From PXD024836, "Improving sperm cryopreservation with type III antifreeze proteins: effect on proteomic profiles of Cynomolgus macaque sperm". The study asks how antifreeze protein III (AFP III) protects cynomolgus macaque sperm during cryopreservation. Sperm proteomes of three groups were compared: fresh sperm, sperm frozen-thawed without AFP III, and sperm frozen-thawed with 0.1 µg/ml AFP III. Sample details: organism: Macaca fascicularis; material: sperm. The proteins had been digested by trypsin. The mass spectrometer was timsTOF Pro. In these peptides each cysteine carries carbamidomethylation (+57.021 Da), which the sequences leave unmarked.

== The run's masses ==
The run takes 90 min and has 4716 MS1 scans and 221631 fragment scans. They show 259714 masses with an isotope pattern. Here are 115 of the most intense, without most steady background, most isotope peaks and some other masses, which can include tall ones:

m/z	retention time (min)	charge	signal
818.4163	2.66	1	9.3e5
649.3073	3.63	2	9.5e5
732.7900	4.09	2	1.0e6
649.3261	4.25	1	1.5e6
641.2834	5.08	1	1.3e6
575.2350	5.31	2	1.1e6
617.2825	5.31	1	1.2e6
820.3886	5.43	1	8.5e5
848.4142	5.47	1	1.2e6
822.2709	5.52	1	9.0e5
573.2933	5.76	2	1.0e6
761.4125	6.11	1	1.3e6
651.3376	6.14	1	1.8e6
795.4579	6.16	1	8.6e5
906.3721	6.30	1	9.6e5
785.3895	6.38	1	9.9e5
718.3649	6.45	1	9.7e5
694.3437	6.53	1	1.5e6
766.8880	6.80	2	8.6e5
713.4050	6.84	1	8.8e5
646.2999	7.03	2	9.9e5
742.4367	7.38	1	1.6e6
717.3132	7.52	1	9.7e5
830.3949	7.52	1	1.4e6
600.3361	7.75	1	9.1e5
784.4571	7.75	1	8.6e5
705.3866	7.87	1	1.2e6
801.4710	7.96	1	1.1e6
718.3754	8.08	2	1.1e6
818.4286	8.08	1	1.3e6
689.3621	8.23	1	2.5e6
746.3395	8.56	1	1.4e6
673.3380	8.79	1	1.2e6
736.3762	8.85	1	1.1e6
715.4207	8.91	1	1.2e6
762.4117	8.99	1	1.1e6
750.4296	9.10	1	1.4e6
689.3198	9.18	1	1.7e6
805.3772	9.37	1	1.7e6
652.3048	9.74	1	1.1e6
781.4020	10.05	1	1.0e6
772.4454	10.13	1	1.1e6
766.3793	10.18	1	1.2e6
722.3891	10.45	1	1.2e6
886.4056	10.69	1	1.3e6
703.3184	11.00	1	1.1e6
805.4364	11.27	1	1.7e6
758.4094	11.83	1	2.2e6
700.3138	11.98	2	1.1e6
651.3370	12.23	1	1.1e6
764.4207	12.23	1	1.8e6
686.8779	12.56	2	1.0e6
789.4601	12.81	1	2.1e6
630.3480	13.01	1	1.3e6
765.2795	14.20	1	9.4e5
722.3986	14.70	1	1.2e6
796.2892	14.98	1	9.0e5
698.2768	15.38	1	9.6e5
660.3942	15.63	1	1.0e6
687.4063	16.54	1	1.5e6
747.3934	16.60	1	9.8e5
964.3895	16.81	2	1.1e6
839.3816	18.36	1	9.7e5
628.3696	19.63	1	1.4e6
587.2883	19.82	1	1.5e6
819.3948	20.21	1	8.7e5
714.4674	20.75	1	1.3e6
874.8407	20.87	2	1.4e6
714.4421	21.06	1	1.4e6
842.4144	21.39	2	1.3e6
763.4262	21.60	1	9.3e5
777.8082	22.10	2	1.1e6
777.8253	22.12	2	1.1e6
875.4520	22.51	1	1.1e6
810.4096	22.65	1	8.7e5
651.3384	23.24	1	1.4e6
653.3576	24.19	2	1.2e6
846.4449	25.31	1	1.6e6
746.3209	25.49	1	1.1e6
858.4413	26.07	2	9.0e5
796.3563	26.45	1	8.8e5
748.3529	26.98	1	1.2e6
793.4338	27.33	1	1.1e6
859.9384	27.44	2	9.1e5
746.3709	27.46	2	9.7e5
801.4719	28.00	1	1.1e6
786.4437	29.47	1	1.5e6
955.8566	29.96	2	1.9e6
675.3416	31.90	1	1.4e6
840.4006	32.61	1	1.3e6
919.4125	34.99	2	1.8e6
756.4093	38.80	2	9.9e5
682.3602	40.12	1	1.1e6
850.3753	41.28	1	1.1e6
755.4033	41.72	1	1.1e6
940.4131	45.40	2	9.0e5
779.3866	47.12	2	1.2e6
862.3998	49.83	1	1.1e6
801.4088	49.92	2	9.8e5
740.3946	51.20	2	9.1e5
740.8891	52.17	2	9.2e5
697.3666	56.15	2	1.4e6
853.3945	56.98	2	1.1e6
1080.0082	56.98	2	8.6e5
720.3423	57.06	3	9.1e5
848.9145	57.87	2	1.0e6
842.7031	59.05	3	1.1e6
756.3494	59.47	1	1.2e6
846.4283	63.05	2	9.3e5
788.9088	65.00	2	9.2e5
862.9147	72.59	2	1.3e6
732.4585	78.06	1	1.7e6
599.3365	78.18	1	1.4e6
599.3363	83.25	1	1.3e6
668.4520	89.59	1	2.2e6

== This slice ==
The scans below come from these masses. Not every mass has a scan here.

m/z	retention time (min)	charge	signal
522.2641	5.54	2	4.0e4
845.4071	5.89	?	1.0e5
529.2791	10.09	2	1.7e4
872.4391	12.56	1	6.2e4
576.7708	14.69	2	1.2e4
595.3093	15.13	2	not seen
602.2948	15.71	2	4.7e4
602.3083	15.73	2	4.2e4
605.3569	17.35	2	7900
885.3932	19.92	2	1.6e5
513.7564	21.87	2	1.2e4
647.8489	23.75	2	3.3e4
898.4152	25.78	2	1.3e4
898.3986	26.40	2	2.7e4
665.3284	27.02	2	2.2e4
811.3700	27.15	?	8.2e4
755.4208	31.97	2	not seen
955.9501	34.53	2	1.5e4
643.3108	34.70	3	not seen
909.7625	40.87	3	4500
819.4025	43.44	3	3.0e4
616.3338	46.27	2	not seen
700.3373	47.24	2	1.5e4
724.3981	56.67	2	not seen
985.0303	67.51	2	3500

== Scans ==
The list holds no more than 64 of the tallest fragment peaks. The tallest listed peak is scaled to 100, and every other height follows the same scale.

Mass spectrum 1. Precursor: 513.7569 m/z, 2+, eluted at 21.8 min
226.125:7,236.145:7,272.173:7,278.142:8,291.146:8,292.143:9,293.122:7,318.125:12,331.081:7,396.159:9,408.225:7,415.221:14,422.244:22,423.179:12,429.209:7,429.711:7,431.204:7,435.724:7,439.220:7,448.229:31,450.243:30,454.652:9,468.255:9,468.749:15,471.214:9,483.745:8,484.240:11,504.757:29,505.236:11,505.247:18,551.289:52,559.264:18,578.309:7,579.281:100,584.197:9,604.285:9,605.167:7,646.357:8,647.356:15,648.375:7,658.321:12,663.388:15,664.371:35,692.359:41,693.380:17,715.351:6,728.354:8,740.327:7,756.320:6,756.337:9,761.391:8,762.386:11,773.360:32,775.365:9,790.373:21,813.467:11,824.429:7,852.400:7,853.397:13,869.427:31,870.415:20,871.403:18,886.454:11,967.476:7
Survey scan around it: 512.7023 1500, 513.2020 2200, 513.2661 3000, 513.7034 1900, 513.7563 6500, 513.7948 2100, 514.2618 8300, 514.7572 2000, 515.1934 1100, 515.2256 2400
Best match: RPN(-nh3)VELCR
Estimated confidence: favoured
Explained peaks: 236.145 b2-H2O, 318.125 y2-NH3, 431.204 y3-NH3, 448.229 y3, 450.243 b4, 504.757 precursor-H2O²⁺, 505.247 precursor-NH3²⁺, 551.289 a5, 559.264 y4-H2O, 579.281 b5, 658.321 y5-H2O, 664.371 a6, 692.359 b6, 756.337 y6-NH3, 773.360 y6, 852.400 b7, 853.397 y7-NH3, 870.415 y7

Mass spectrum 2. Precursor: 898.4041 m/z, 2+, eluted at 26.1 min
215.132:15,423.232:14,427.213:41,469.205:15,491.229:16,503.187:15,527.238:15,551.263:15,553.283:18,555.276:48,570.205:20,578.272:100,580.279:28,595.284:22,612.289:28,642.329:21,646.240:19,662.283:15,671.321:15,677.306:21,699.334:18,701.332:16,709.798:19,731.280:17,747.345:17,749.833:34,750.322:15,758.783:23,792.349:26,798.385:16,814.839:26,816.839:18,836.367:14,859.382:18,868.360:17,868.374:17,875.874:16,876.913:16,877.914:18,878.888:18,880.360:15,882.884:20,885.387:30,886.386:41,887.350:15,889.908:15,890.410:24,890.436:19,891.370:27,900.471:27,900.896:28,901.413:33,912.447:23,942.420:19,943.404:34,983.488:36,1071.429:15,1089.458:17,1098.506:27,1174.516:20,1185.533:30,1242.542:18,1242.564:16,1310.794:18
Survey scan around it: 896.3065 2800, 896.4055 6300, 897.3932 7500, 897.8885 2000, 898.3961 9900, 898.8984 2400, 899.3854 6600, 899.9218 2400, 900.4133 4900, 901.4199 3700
Best match: (+26)-TGIEQGSDAGYLSESQK
Estimated confidence: probable
Explained peaks: 427.213 b4, 555.276 b5, 578.272 y5, 595.284 b6-NH3, 612.289 b6, 699.334 b7, 749.833 y14²⁺, 868.374 b9-NH3, 885.387 b9, 889.908 precursor-NH3²⁺, 890.410 precursor-NH3²⁺ iso1, 942.420 b10

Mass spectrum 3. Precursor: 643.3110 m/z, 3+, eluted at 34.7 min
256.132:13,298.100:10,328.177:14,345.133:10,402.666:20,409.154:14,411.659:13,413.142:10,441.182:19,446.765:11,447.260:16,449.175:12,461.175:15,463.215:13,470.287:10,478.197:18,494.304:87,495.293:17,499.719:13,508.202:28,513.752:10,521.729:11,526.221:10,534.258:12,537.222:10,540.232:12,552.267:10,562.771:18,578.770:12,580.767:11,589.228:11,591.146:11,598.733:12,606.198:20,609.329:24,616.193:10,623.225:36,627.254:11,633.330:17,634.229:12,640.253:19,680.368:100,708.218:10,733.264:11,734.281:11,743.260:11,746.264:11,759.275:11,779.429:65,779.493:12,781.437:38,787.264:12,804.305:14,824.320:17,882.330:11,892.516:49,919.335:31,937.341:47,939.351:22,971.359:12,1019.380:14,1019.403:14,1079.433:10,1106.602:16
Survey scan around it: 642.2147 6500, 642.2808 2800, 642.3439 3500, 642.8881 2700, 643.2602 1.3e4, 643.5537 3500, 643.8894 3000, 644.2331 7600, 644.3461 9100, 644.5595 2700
Best match: QESYDQADVLVADPHLK
Estimated confidence: secure
Explained peaks: 345.133 b3, 446.765 y8²⁺, 494.304 y4, 508.202 b4, 606.198 b5-NH3, 609.329 y5, 623.225 b5, 680.368 y6, 733.264 b6-H2O, 779.429 y7, 804.305 b7-H2O, 892.516 y8, 919.335 b8-H2O, 937.341 b8, 1019.403 b9-NH3, 1106.602 y10

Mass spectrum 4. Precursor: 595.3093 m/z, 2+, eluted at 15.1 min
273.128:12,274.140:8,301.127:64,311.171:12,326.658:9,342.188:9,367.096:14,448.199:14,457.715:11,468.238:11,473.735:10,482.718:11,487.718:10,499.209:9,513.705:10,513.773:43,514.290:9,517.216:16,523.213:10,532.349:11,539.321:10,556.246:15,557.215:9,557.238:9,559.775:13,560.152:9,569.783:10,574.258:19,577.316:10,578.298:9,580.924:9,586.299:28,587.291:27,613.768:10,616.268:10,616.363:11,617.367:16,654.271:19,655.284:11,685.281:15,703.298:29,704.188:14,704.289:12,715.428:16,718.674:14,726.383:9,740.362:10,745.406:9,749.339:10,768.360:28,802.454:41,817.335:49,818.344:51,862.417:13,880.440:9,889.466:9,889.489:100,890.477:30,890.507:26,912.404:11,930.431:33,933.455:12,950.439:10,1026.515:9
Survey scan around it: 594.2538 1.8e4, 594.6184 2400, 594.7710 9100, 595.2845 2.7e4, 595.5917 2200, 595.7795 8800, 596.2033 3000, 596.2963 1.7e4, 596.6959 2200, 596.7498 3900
Best match: YHSSVENILK
Estimated confidence: secure
Explained peaks: 273.128 a2, 301.127 b2, 513.773 y9²⁺, 556.246 b5-H2O, 574.258 b5, 586.299 precursor-H2O²⁺, 616.363 y5, 685.281 b6-H2O, 703.298 b6, 715.428 y6, 802.454 y7, 817.335 b7, 818.344 b7 iso1, 889.489 y8, 912.404 b8-H2O, 930.431 b8

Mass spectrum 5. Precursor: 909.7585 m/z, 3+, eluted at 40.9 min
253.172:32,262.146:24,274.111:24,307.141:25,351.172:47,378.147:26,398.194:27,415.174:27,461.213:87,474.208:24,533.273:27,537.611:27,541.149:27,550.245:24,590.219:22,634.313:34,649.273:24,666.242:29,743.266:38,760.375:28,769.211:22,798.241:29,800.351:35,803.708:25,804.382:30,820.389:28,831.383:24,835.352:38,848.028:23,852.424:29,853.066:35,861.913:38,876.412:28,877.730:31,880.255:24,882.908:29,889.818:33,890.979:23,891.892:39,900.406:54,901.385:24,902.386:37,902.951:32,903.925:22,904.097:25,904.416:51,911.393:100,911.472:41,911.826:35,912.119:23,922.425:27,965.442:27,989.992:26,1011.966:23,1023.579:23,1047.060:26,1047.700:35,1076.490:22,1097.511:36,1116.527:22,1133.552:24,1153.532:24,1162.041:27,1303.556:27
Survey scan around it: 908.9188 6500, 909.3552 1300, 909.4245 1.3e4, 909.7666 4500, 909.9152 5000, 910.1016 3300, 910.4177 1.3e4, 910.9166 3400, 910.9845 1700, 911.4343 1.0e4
Best match: VAFSGATACVAHVDGVDLHVANTGDSR(cit)
Estimated confidence: outside chance
Lower-ranked matches: VAFSGATACVAHVDGVDLHVAN(deam)TGDSR - outside chance
Explained peaks (first sequence): 533.273 b6, 634.313 b7, 820.389 y8, 853.066 y25³⁺, 904.097 precursor-NH3³⁺, 1011.966 y19²⁺, 1133.552 y22²⁺, 1153.532 y23-NH3²⁺, 1162.041 y23²⁺

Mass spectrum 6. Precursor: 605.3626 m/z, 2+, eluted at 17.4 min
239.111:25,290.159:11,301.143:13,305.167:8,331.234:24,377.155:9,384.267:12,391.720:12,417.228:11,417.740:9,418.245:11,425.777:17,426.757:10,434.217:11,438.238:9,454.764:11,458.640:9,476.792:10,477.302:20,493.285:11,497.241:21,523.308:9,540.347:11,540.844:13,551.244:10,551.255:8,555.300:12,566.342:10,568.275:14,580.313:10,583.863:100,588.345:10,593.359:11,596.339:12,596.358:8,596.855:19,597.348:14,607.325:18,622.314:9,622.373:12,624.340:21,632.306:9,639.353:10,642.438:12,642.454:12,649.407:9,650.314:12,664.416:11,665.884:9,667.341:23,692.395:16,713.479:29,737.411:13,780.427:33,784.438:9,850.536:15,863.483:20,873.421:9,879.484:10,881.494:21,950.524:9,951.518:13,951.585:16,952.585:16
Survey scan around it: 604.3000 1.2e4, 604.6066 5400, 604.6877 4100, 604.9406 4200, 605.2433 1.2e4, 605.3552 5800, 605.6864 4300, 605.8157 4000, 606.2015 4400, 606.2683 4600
Best match: (carb)-SKTHAVLVALK
Estimated confidence: uncertain
Lower-ranked matches: SK(carb)THAVLVALK - uncertain
Explained peaks (first sequence): 331.234 y3, 425.777 y8²⁺, 438.238 internal KTHA, 497.241 b4, 523.308 b10-H2O²⁺, 540.347 y10²⁺, 540.844 y10²⁺ iso1, 551.255 b5-NH3, 568.275 b5, 596.358 precursor-H2O²⁺, 596.855 precursor-NH3²⁺, 639.353 a6, 642.454 y6, 650.314 b6-NH3, 667.341 b6, 713.479 y7, 780.427 b7, 850.536 y8, 879.484 b8, 950.524 b9, 951.585 y9, 952.585 y9 iso1

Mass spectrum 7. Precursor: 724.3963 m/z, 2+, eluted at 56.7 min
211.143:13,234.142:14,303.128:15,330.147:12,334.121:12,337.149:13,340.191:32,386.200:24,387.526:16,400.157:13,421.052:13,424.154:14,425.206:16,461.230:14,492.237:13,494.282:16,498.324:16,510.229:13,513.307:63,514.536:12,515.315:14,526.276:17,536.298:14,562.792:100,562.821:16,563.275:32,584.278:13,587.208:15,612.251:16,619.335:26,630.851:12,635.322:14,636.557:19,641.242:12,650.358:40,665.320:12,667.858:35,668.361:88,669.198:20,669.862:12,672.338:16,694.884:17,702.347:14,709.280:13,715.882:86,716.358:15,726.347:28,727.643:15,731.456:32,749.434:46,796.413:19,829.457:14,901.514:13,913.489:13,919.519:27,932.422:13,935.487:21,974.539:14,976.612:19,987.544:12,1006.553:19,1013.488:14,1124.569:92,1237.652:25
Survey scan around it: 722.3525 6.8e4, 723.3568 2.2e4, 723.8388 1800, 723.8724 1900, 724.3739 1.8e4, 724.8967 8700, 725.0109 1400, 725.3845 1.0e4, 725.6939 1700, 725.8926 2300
Best match: LPLPDYVHPQLR
Estimated confidence: secure
Explained peaks: 211.143 b2, 513.307 y4, 536.298 b5, 562.792 y9²⁺, 619.335 y10²⁺, 650.358 y5, 667.858 y11²⁺, 715.882 precursor-NH3²⁺, 749.434 y6, 935.487 b8, 1124.569 y9, 1237.652 y10

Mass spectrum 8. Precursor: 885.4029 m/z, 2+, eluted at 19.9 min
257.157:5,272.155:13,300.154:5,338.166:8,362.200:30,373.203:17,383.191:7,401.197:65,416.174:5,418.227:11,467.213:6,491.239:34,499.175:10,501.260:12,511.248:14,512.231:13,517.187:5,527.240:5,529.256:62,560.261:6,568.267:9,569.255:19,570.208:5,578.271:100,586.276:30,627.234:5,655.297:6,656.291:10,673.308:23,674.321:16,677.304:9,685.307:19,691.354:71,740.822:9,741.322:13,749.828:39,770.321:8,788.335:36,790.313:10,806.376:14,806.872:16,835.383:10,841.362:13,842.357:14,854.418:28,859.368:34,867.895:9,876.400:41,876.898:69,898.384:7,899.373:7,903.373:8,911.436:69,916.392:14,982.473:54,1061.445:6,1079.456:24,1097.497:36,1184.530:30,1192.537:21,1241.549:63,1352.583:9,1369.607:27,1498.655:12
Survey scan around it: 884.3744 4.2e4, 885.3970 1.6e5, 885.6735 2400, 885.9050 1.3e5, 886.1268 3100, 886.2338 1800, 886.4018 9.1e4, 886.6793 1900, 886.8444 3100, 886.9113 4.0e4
Compared with scan 2, the neutral mass is about 26.00 Da lighter. Shared peaks include scan 2's y5 and y14²⁺. Shifted by that mass: scan 2's b6 to 586.276, b9 to 859.368.
Best match: TGIEQGSDAGYLSESQK
Estimated confidence: secure
Explained peaks: 257.157 y2-H2O, 272.155 b3, 300.154 internal GIE, 362.200 y3, 373.203 a4, 383.191 b4-H2O, 401.197 b4, 491.239 y4, 501.260 a5, 511.248 b5-H2O, 512.231 b5-NH3, 529.256 b5, 560.261 y5-H2O, 568.267 b6-H2O, 569.255 b6-NH3, 578.271 y5, 586.276 b6, 655.297 b7-H2O, 673.308 b7, 685.307 y13²⁺, 691.354 y6, 740.822 y14-H2O²⁺, 741.322 y14-NH3²⁺, 749.828 y14²⁺, 770.321 b8-H2O, 788.335 b8, 806.376 y15²⁺, 806.872 y15²⁺ iso1, 841.362 b9-H2O, 854.418 y7, 859.368 b9, 876.400 precursor-H2O²⁺, 876.898 precursor-NH3²⁺, 898.384 b10-H2O, 911.436 y8, 916.392 b10, 982.473 y9, 1061.445 b11-H2O, 1079.456 b11, 1097.497 y10, 1184.530 y11, 1192.537 b12, 1241.549 y12, 1352.583 y13-NH3, 1369.607 y13, 1498.655 y14

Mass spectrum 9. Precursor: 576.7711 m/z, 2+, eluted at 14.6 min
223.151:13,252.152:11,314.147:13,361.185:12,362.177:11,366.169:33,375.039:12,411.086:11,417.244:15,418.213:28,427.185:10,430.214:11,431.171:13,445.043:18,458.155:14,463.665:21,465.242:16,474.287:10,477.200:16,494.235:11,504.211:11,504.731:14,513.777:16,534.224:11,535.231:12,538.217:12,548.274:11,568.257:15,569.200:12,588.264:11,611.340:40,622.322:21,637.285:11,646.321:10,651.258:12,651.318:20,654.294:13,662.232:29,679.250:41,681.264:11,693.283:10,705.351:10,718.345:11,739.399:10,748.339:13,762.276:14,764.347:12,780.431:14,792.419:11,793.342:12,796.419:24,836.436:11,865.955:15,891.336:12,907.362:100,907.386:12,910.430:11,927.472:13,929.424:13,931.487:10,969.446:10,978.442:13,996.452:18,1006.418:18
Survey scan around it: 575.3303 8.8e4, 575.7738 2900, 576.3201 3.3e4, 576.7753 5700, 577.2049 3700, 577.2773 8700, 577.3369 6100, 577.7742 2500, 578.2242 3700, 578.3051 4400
Best match: (pyro)-QNMGQHLDVK
Estimated confidence: secure
Explained peaks: 366.169 internal HLD, 465.242 internal HLDV, 474.287 y4, 568.257 precursor-NH3²⁺, 611.340 y5, 651.258 a6, 662.232 b6-NH3, 679.250 b6, 739.399 y6, 796.419 y7, 907.362 b8, 910.430 y8-NH3, 927.472 y8, 1006.418 b9

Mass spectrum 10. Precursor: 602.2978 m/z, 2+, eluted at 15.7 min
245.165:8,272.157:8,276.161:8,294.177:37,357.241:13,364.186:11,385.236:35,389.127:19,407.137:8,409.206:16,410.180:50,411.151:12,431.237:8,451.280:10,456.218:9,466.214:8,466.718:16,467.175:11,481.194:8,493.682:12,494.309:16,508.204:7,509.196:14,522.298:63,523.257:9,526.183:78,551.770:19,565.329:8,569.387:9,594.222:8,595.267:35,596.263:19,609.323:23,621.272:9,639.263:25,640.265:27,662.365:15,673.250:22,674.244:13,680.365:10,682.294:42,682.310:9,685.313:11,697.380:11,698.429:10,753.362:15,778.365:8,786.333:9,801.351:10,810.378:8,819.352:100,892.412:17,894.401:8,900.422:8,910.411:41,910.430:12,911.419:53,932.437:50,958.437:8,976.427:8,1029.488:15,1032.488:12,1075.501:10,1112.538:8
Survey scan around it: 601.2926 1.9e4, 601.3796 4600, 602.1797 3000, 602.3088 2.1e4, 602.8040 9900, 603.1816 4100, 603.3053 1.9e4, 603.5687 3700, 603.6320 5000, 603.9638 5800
Best match: TGLIHSADDFK
Estimated confidence: secure
Explained peaks: 272.157 b3, 294.177 y2, 385.236 b4, 389.127 internal SADD, 409.206 y3, 410.180 y7²⁺, 466.718 y8²⁺, 522.298 b5, 523.257 y9²⁺, 551.770 y10²⁺, 595.267 y5, 609.323 b6, 662.365 b7-H2O, 680.365 b7, 682.294 y6, 801.351 y7-H2O, 819.352 y7, 892.412 b9-H2O, 910.430 b9, 932.437 y8

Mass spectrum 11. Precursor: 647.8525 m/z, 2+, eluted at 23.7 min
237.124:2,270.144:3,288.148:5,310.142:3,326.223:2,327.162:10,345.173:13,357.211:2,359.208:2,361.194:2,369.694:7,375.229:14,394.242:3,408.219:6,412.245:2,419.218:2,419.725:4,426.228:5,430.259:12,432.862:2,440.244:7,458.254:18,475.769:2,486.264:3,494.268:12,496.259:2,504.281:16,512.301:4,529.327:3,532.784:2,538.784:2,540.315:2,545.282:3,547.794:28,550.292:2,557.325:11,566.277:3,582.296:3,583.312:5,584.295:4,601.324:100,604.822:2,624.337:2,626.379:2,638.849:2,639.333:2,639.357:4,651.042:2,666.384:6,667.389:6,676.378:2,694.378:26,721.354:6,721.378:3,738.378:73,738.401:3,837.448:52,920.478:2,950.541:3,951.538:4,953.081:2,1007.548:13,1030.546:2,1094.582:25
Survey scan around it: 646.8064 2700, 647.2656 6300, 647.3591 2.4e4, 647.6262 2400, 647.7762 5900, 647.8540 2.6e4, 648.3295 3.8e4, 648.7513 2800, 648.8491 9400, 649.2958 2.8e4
Best match: SLSGIVHPELSR
Estimated confidence: uncertain
Lower-ranked matches: SLSGLVHPELSR - uncertain
Explained peaks (first sequence): 270.144 b3-H2O, 288.148 b3, 327.162 b4-H2O, 345.173 b4, 357.211 internal SGIV, 369.694 y6²⁺, 375.229 y3, 430.259 a5, 440.244 b5-H2O, 458.254 b5, 475.769 y8²⁺, 486.264 y4-H2O, 529.327 a6, 538.784 y10-H2O²⁺, 547.794 y10²⁺, 557.325 b6, 583.312 y5-H2O, 584.295 y5-NH3, 601.324 y5, 638.849 precursor-H2O²⁺, 639.333 precursor-NH3²⁺, 666.384 a7, 676.378 b7-H2O, 694.378 b7, 721.354 y6-NH3, 738.378 y6, 837.448 y7, 920.478 b9, 950.541 y8, 951.538 y8 iso1, 1007.548 y9, 1094.582 y10

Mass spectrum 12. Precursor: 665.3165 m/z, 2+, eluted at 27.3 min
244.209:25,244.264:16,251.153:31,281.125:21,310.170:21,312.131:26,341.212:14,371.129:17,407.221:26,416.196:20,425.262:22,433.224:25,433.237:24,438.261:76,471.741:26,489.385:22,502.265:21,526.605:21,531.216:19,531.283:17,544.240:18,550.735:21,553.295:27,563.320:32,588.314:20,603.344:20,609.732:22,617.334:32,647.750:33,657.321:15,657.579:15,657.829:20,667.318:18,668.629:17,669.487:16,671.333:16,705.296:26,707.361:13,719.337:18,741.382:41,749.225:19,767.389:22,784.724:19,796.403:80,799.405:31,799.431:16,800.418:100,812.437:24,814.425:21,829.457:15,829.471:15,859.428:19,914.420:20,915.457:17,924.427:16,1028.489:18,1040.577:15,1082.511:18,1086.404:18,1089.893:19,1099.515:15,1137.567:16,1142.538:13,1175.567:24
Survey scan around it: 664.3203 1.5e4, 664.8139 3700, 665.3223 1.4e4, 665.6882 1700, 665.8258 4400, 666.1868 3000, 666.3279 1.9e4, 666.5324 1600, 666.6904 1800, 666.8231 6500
Best match: VMANDPNYLHR
Estimated confidence: favoured
Explained peaks: 416.196 b4, 425.262 y3, 531.216 b5, 588.314 y4, 799.431 y6, 1028.489 y8, 1082.511 y9-NH3, 1099.515 y9

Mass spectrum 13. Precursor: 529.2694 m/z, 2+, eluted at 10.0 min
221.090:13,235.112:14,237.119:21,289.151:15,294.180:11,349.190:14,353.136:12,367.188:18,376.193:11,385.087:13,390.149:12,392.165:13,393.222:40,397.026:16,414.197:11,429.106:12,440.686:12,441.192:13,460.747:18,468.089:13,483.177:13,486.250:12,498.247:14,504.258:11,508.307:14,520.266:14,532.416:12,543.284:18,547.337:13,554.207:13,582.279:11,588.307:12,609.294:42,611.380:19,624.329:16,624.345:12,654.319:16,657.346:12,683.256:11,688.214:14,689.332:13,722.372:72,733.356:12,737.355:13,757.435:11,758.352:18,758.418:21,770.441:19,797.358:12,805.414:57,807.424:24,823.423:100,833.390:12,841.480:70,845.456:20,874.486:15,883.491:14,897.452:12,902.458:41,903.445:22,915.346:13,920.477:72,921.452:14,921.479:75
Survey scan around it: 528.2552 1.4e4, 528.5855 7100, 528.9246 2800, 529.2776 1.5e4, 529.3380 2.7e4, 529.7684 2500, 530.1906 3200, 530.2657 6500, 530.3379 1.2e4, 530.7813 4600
Best match: HPTLSEAFR
Estimated confidence: secure
Explained peaks: 376.193 y3-NH3, 393.222 y3, 460.747 y8²⁺, 504.258 y4-H2O, 520.266 precursor-H2O²⁺, 609.294 y5, 722.372 y6, 805.414 y7-H2O, 823.423 y7, 902.458 y8-H2O, 903.445 y8-NH3, 920.477 y8, 921.479 y8 iso1

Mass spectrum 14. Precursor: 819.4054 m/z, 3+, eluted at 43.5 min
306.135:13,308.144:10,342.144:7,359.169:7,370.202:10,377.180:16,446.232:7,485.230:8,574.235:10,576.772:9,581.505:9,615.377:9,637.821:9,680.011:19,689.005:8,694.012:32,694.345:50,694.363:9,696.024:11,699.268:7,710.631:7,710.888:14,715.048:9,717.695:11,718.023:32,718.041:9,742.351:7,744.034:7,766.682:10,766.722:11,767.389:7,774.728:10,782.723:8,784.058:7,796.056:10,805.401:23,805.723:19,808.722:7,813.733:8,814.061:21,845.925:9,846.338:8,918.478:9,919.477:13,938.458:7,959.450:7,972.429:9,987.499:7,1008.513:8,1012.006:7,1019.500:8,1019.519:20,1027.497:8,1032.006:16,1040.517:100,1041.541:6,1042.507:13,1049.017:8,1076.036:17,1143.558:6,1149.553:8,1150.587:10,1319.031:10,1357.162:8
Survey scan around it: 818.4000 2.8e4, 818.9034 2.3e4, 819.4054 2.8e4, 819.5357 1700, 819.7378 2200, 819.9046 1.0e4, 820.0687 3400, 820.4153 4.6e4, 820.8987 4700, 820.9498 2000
Best match: ASFAPM(ox)EDK(carb)LNQAHLEVQQLK
Estimated confidence: outside chance
Explained peaks: 359.169 b4-H2O, 377.180 b4, 485.230 internal EVQQ, 615.377 y5, 710.888 y12²⁺, 717.695 y18³⁺, 766.722 y19³⁺, 813.733 precursor-NH3³⁺, 814.061 precursor-NH3³⁺ iso1, 918.478 y15²⁺, 972.429 b9-CH4SO, 1032.006 y17-NH3²⁺, 1040.517 y17²⁺, 1076.036 y18²⁺

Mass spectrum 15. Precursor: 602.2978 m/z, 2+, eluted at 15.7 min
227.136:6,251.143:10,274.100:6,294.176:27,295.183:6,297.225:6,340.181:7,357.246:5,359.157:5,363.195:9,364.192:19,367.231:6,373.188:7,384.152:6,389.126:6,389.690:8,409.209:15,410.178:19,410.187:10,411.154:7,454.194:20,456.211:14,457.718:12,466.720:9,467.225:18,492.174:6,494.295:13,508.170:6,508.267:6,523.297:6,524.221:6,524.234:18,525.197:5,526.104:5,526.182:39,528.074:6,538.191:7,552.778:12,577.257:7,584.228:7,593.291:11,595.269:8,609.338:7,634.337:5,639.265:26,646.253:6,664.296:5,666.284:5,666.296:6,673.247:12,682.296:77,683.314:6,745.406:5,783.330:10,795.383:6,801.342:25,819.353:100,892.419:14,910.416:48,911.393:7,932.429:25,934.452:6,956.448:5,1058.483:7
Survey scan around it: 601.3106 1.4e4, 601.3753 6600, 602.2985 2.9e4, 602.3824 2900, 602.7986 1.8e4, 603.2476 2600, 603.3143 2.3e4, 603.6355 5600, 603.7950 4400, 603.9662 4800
The same precursor as scan 10 and at about the same time. Shared peaks include scan 10's y2, y3, y5, y6, y7, y7²⁺, y8 and y8²⁺.
Best match: TGLIHSADDFK
Estimated confidence: secure
Explained peaks: 274.100 internal SAD, 294.176 y2, 367.231 b4-H2O, 389.126 internal SADD, 409.209 y3, 410.187 y7²⁺, 457.718 y8-H2O²⁺, 466.720 y8²⁺, 524.234 y4, 577.257 y5-H2O, 593.291 precursor-H2O²⁺, 595.269 y5, 609.338 b6, 664.296 y6-H2O, 682.296 y6, 795.383 b8, 801.342 y7-H2O, 819.353 y7, 892.419 b9-H2O, 910.416 b9, 932.429 y8

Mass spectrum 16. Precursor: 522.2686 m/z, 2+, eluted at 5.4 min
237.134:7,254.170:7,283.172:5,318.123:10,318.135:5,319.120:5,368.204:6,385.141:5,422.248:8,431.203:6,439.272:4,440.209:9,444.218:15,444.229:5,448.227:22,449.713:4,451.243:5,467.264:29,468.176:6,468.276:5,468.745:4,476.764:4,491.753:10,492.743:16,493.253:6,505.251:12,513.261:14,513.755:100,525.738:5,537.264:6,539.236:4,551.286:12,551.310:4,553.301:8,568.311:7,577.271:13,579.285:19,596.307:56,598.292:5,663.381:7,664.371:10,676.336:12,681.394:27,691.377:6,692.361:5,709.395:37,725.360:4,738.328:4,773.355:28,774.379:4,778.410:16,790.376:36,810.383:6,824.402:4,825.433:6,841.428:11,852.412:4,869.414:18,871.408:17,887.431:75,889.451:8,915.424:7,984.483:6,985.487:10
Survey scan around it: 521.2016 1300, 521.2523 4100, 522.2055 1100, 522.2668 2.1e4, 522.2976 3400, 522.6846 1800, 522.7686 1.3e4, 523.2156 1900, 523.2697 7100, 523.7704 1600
Best match: RPNVELCR
Estimated confidence: secure
Explained peaks: 237.134 b2-NH3, 318.123 y2-NH3, 368.204 b3, 431.203 y3-NH3, 439.272 a4, 440.209 internal PNVE, 444.229 y7²⁺, 448.227 y3, 467.264 b4, 513.261 precursor-H2O²⁺, 513.755 precursor-NH3²⁺, 568.311 a5, 577.271 y4, 579.285 b5-NH3, 596.307 b5, 676.336 y5, 681.394 a6, 691.377 b6-H2O, 692.361 b6-NH3, 709.395 b6, 773.355 y6-NH3, 790.376 y6, 841.428 a7, 852.412 b7-NH3, 869.414 b7, 887.431 y7

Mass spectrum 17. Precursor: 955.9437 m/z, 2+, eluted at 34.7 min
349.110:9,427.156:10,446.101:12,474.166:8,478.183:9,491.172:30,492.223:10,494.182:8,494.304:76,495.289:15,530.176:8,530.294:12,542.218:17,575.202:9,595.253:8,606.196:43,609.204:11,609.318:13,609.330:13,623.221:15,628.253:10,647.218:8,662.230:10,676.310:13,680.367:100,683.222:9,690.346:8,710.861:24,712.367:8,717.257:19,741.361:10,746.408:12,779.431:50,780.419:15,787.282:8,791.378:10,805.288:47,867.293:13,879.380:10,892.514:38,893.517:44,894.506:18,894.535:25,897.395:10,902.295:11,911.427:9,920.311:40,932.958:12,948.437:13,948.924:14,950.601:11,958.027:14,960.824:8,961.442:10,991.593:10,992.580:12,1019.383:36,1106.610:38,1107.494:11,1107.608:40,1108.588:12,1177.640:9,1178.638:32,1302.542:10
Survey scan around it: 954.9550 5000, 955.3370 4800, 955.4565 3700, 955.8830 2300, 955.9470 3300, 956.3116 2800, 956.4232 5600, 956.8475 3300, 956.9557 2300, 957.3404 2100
Against scan 3, the neutral mass is about 17.04 Da lighter. The peaks in common include that scan's y4, y5, y6, y7, y8 and y10. Shifted by that mass: scan 3's b4 to 491.172, b5 to 606.196, b8 to 920.311.
Best match: (pyro)-QESYDQADVLVADPHLK
Estimated confidence: secure
Explained peaks: 491.172 b4, 494.182 internal SYDQ, 494.304 y4, 606.196 b5, 609.330 y5, 680.367 y6, 710.861 y13²⁺, 779.431 y7, 787.282 b7-H2O, 805.288 b7, 892.514 y8, 902.295 b8-H2O, 920.311 b8, 991.593 y9, 1019.383 b9, 1106.610 y10, 1107.608 y10 iso1, 1177.640 y11

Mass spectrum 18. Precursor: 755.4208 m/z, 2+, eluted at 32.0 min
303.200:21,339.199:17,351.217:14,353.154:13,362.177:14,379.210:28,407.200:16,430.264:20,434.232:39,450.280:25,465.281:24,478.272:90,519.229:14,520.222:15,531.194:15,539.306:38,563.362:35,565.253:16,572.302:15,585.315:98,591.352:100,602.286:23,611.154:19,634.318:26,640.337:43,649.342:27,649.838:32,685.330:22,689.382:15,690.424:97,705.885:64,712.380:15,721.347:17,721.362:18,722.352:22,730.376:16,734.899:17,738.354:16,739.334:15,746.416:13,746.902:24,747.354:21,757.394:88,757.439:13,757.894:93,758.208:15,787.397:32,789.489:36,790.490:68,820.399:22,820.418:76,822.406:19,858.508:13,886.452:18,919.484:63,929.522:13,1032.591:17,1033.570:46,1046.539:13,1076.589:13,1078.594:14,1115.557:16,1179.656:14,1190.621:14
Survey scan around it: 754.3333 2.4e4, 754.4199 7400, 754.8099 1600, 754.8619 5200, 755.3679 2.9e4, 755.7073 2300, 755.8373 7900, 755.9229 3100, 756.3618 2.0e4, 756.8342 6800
Best match: VLQHLVVSAEMVGK
Estimated confidence: secure
Explained peaks: 303.200 y3, 450.280 a4, 465.281 b9-H2O²⁺, 478.272 b4, 563.362 a5, 585.315 y11²⁺, 591.352 b5, 634.318 y6, 640.337 y12-H2O²⁺, 649.342 y12²⁺, 649.838 y12²⁺ iso1, 690.424 b6, 705.885 y13²⁺, 721.347 y7, 746.416 precursor-H2O²⁺, 746.902 precursor-NH3²⁺, 789.489 b7, 820.418 y8, 858.508 b8-H2O, 919.484 y9, 1076.589 b10, 1190.621 b11-NH3

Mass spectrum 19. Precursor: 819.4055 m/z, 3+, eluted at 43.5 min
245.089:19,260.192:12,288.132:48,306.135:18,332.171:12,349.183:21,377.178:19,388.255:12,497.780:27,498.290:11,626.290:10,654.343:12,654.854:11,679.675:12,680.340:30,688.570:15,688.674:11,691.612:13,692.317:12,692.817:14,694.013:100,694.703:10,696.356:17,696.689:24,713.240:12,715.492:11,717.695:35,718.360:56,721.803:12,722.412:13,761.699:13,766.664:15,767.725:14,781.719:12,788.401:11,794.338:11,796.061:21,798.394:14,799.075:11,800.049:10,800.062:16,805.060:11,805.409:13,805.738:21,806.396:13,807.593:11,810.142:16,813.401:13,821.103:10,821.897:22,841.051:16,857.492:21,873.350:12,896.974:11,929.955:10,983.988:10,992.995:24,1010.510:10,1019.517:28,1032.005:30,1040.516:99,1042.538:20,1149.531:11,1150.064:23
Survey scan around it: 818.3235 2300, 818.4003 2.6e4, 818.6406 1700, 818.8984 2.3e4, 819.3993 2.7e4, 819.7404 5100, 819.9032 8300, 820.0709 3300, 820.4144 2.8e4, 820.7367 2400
Best match: ASFAPM(ox)EDK(carb)LNQAHLEVQQLK
Estimated confidence: outside chance
Explained peaks: 260.192 y2, 288.132 b3-H2O, 306.135 b3, 349.183 a4, 377.178 b4, 388.255 y3, 497.780 y8²⁺, 654.343 y11²⁺, 717.695 y18³⁺, 813.401 precursor-H2O³⁺, 857.492 y7, 1032.005 y17-NH3²⁺, 1040.516 y17²⁺, 1149.531 b10

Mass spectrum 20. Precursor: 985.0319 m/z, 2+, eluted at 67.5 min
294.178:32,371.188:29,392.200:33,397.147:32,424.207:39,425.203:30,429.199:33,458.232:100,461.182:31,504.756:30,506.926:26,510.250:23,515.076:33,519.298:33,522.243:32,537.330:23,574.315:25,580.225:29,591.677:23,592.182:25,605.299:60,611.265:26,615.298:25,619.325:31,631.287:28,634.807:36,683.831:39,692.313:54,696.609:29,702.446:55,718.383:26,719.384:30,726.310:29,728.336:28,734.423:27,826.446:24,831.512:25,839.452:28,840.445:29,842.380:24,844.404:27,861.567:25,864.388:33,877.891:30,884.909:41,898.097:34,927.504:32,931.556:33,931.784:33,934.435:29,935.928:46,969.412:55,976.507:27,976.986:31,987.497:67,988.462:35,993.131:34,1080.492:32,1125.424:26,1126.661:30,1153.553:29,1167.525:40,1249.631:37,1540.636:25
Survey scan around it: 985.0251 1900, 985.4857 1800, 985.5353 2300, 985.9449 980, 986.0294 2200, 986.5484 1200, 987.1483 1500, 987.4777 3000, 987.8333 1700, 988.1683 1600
Best match: PPSVFSEVPQAQPVLVFK
Estimated confidence: outside chance
Explained peaks: 294.178 y2, 702.446 y6, 927.504 y17-H2O²⁺, 1126.661 y10, 1249.631 b12-H2O

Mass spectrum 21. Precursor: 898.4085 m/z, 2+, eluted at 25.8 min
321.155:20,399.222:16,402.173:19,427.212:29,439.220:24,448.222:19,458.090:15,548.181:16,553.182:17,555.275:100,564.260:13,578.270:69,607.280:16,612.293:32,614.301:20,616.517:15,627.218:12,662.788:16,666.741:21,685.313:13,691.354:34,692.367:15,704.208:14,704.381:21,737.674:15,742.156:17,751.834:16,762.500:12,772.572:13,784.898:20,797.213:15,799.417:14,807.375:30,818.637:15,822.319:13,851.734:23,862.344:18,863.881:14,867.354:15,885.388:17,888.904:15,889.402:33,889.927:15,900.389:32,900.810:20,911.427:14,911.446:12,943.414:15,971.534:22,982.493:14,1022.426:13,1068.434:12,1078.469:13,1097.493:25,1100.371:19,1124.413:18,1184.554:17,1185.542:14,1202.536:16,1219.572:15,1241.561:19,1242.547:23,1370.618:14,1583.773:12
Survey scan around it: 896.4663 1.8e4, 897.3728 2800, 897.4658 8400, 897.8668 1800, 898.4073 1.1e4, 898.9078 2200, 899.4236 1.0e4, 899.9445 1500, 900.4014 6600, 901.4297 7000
Same precursor as scan 2 and at about the same time. The peaks in common include that scan's b4, b5, b6, b9 and y5.
Best match: (+26)-TGIEQGSDAGYLSESQK
Estimated confidence: probable
Explained peaks: 399.222 a4, 427.212 b4, 555.275 b5, 578.270 y5, 612.293 b6, 685.313 y13²⁺, 691.354 y6, 885.388 b9, 889.402 precursor-H2O²⁺, 911.446 y8, 982.493 y9, 1097.493 y10, 1184.554 y11, 1241.561 y12

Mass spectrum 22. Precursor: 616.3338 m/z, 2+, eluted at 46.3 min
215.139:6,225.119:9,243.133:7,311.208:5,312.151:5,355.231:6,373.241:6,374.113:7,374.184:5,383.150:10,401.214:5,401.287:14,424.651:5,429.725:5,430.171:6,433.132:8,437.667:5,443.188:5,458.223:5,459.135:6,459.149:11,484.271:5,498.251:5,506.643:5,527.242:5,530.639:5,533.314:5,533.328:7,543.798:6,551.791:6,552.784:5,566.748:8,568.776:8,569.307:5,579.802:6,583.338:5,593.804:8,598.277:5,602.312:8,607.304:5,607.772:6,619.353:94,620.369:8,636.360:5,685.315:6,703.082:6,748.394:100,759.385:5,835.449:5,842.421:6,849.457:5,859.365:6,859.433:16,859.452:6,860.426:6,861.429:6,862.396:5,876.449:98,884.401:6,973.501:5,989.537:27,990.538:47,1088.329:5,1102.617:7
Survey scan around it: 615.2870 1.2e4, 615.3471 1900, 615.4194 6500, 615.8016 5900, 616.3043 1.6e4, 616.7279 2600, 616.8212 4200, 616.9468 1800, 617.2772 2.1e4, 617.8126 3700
Best match: ELLQESMLIR
Estimated confidence: secure
Explained peaks: 215.139 a2, 225.119 b2-H2O, 243.133 b2, 355.231 internal LLQ, 401.287 y3, 429.725 y7-H2O²⁺, 458.223 internal LQES, 484.271 b4, 619.353 y5, 748.394 y6, 859.433 y7-NH3, 876.449 y7, 989.537 y8, 1102.617 y9

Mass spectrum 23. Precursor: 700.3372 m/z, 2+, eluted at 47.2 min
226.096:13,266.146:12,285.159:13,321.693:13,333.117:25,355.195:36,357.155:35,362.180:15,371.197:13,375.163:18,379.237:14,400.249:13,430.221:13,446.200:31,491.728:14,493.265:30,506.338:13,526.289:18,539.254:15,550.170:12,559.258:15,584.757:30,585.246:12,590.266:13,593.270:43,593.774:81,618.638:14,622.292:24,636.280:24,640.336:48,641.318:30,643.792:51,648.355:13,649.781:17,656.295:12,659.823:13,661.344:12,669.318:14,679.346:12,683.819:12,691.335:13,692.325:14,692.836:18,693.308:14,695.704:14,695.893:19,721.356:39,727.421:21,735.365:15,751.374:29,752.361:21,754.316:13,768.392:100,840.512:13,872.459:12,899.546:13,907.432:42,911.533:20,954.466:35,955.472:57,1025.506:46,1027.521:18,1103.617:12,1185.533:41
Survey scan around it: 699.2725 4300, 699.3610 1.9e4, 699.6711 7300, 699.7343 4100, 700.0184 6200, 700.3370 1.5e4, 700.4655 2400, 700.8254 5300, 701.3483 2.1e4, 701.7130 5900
Best match: ITCAWQNEIHK
Estimated confidence: secure
Explained peaks: 333.117 internal TCA, 357.155 b3-H2O, 375.163 b3, 446.200 b4, 526.289 y4, 584.757 y9-NH3²⁺, 593.270 y9²⁺, 640.336 y5, 643.792 y10²⁺, 691.335 precursor-H2O²⁺, 751.374 y6-NH3, 768.392 y6, 954.466 y7, 1025.506 y8, 1185.533 y9

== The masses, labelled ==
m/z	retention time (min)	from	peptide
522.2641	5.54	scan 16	RPNVELCR
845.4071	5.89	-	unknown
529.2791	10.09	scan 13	HPTLSEAFR
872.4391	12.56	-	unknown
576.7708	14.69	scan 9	(pyro)-QNMGQHLDVK
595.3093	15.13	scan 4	YHSSVENILK
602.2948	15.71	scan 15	TGLIHSADDFK
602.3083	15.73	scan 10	TGLIHSADDFK
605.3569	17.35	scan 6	(carb)-SKTHAVLVALK (site uncertain)
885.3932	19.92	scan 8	TGIEQGSDAGYLSESQK
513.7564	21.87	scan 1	RPN(-nh3)VELCR (uncertain)
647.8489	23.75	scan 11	SLSGIVHPELSR (I or L uncertain)
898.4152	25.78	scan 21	(+26)-TGIEQGSDAGYLSESQK
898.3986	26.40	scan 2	(+26)-TGIEQGSDAGYLSESQK
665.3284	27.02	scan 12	VMANDPNYLHR (uncertain)
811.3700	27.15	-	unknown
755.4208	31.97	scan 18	VLQHLVVSAEMVGK
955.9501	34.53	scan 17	(pyro)-QESYDQADVLVADPHLK
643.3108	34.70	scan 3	QESYDQADVLVADPHLK
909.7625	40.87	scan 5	VAFSGATACVAHVDGVDLHVANTGDSR(cit) (only a guess)
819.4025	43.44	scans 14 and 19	ASFAPM(ox)EDK(carb)LNQAHLEVQQLK (only a guess)
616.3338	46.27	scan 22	ELLQESMLIR
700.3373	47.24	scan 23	ITCAWQNEIHK
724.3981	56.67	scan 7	LPLPDYVHPQLR
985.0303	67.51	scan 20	PPSVFSEVPQAQPVLVFK (only a guess)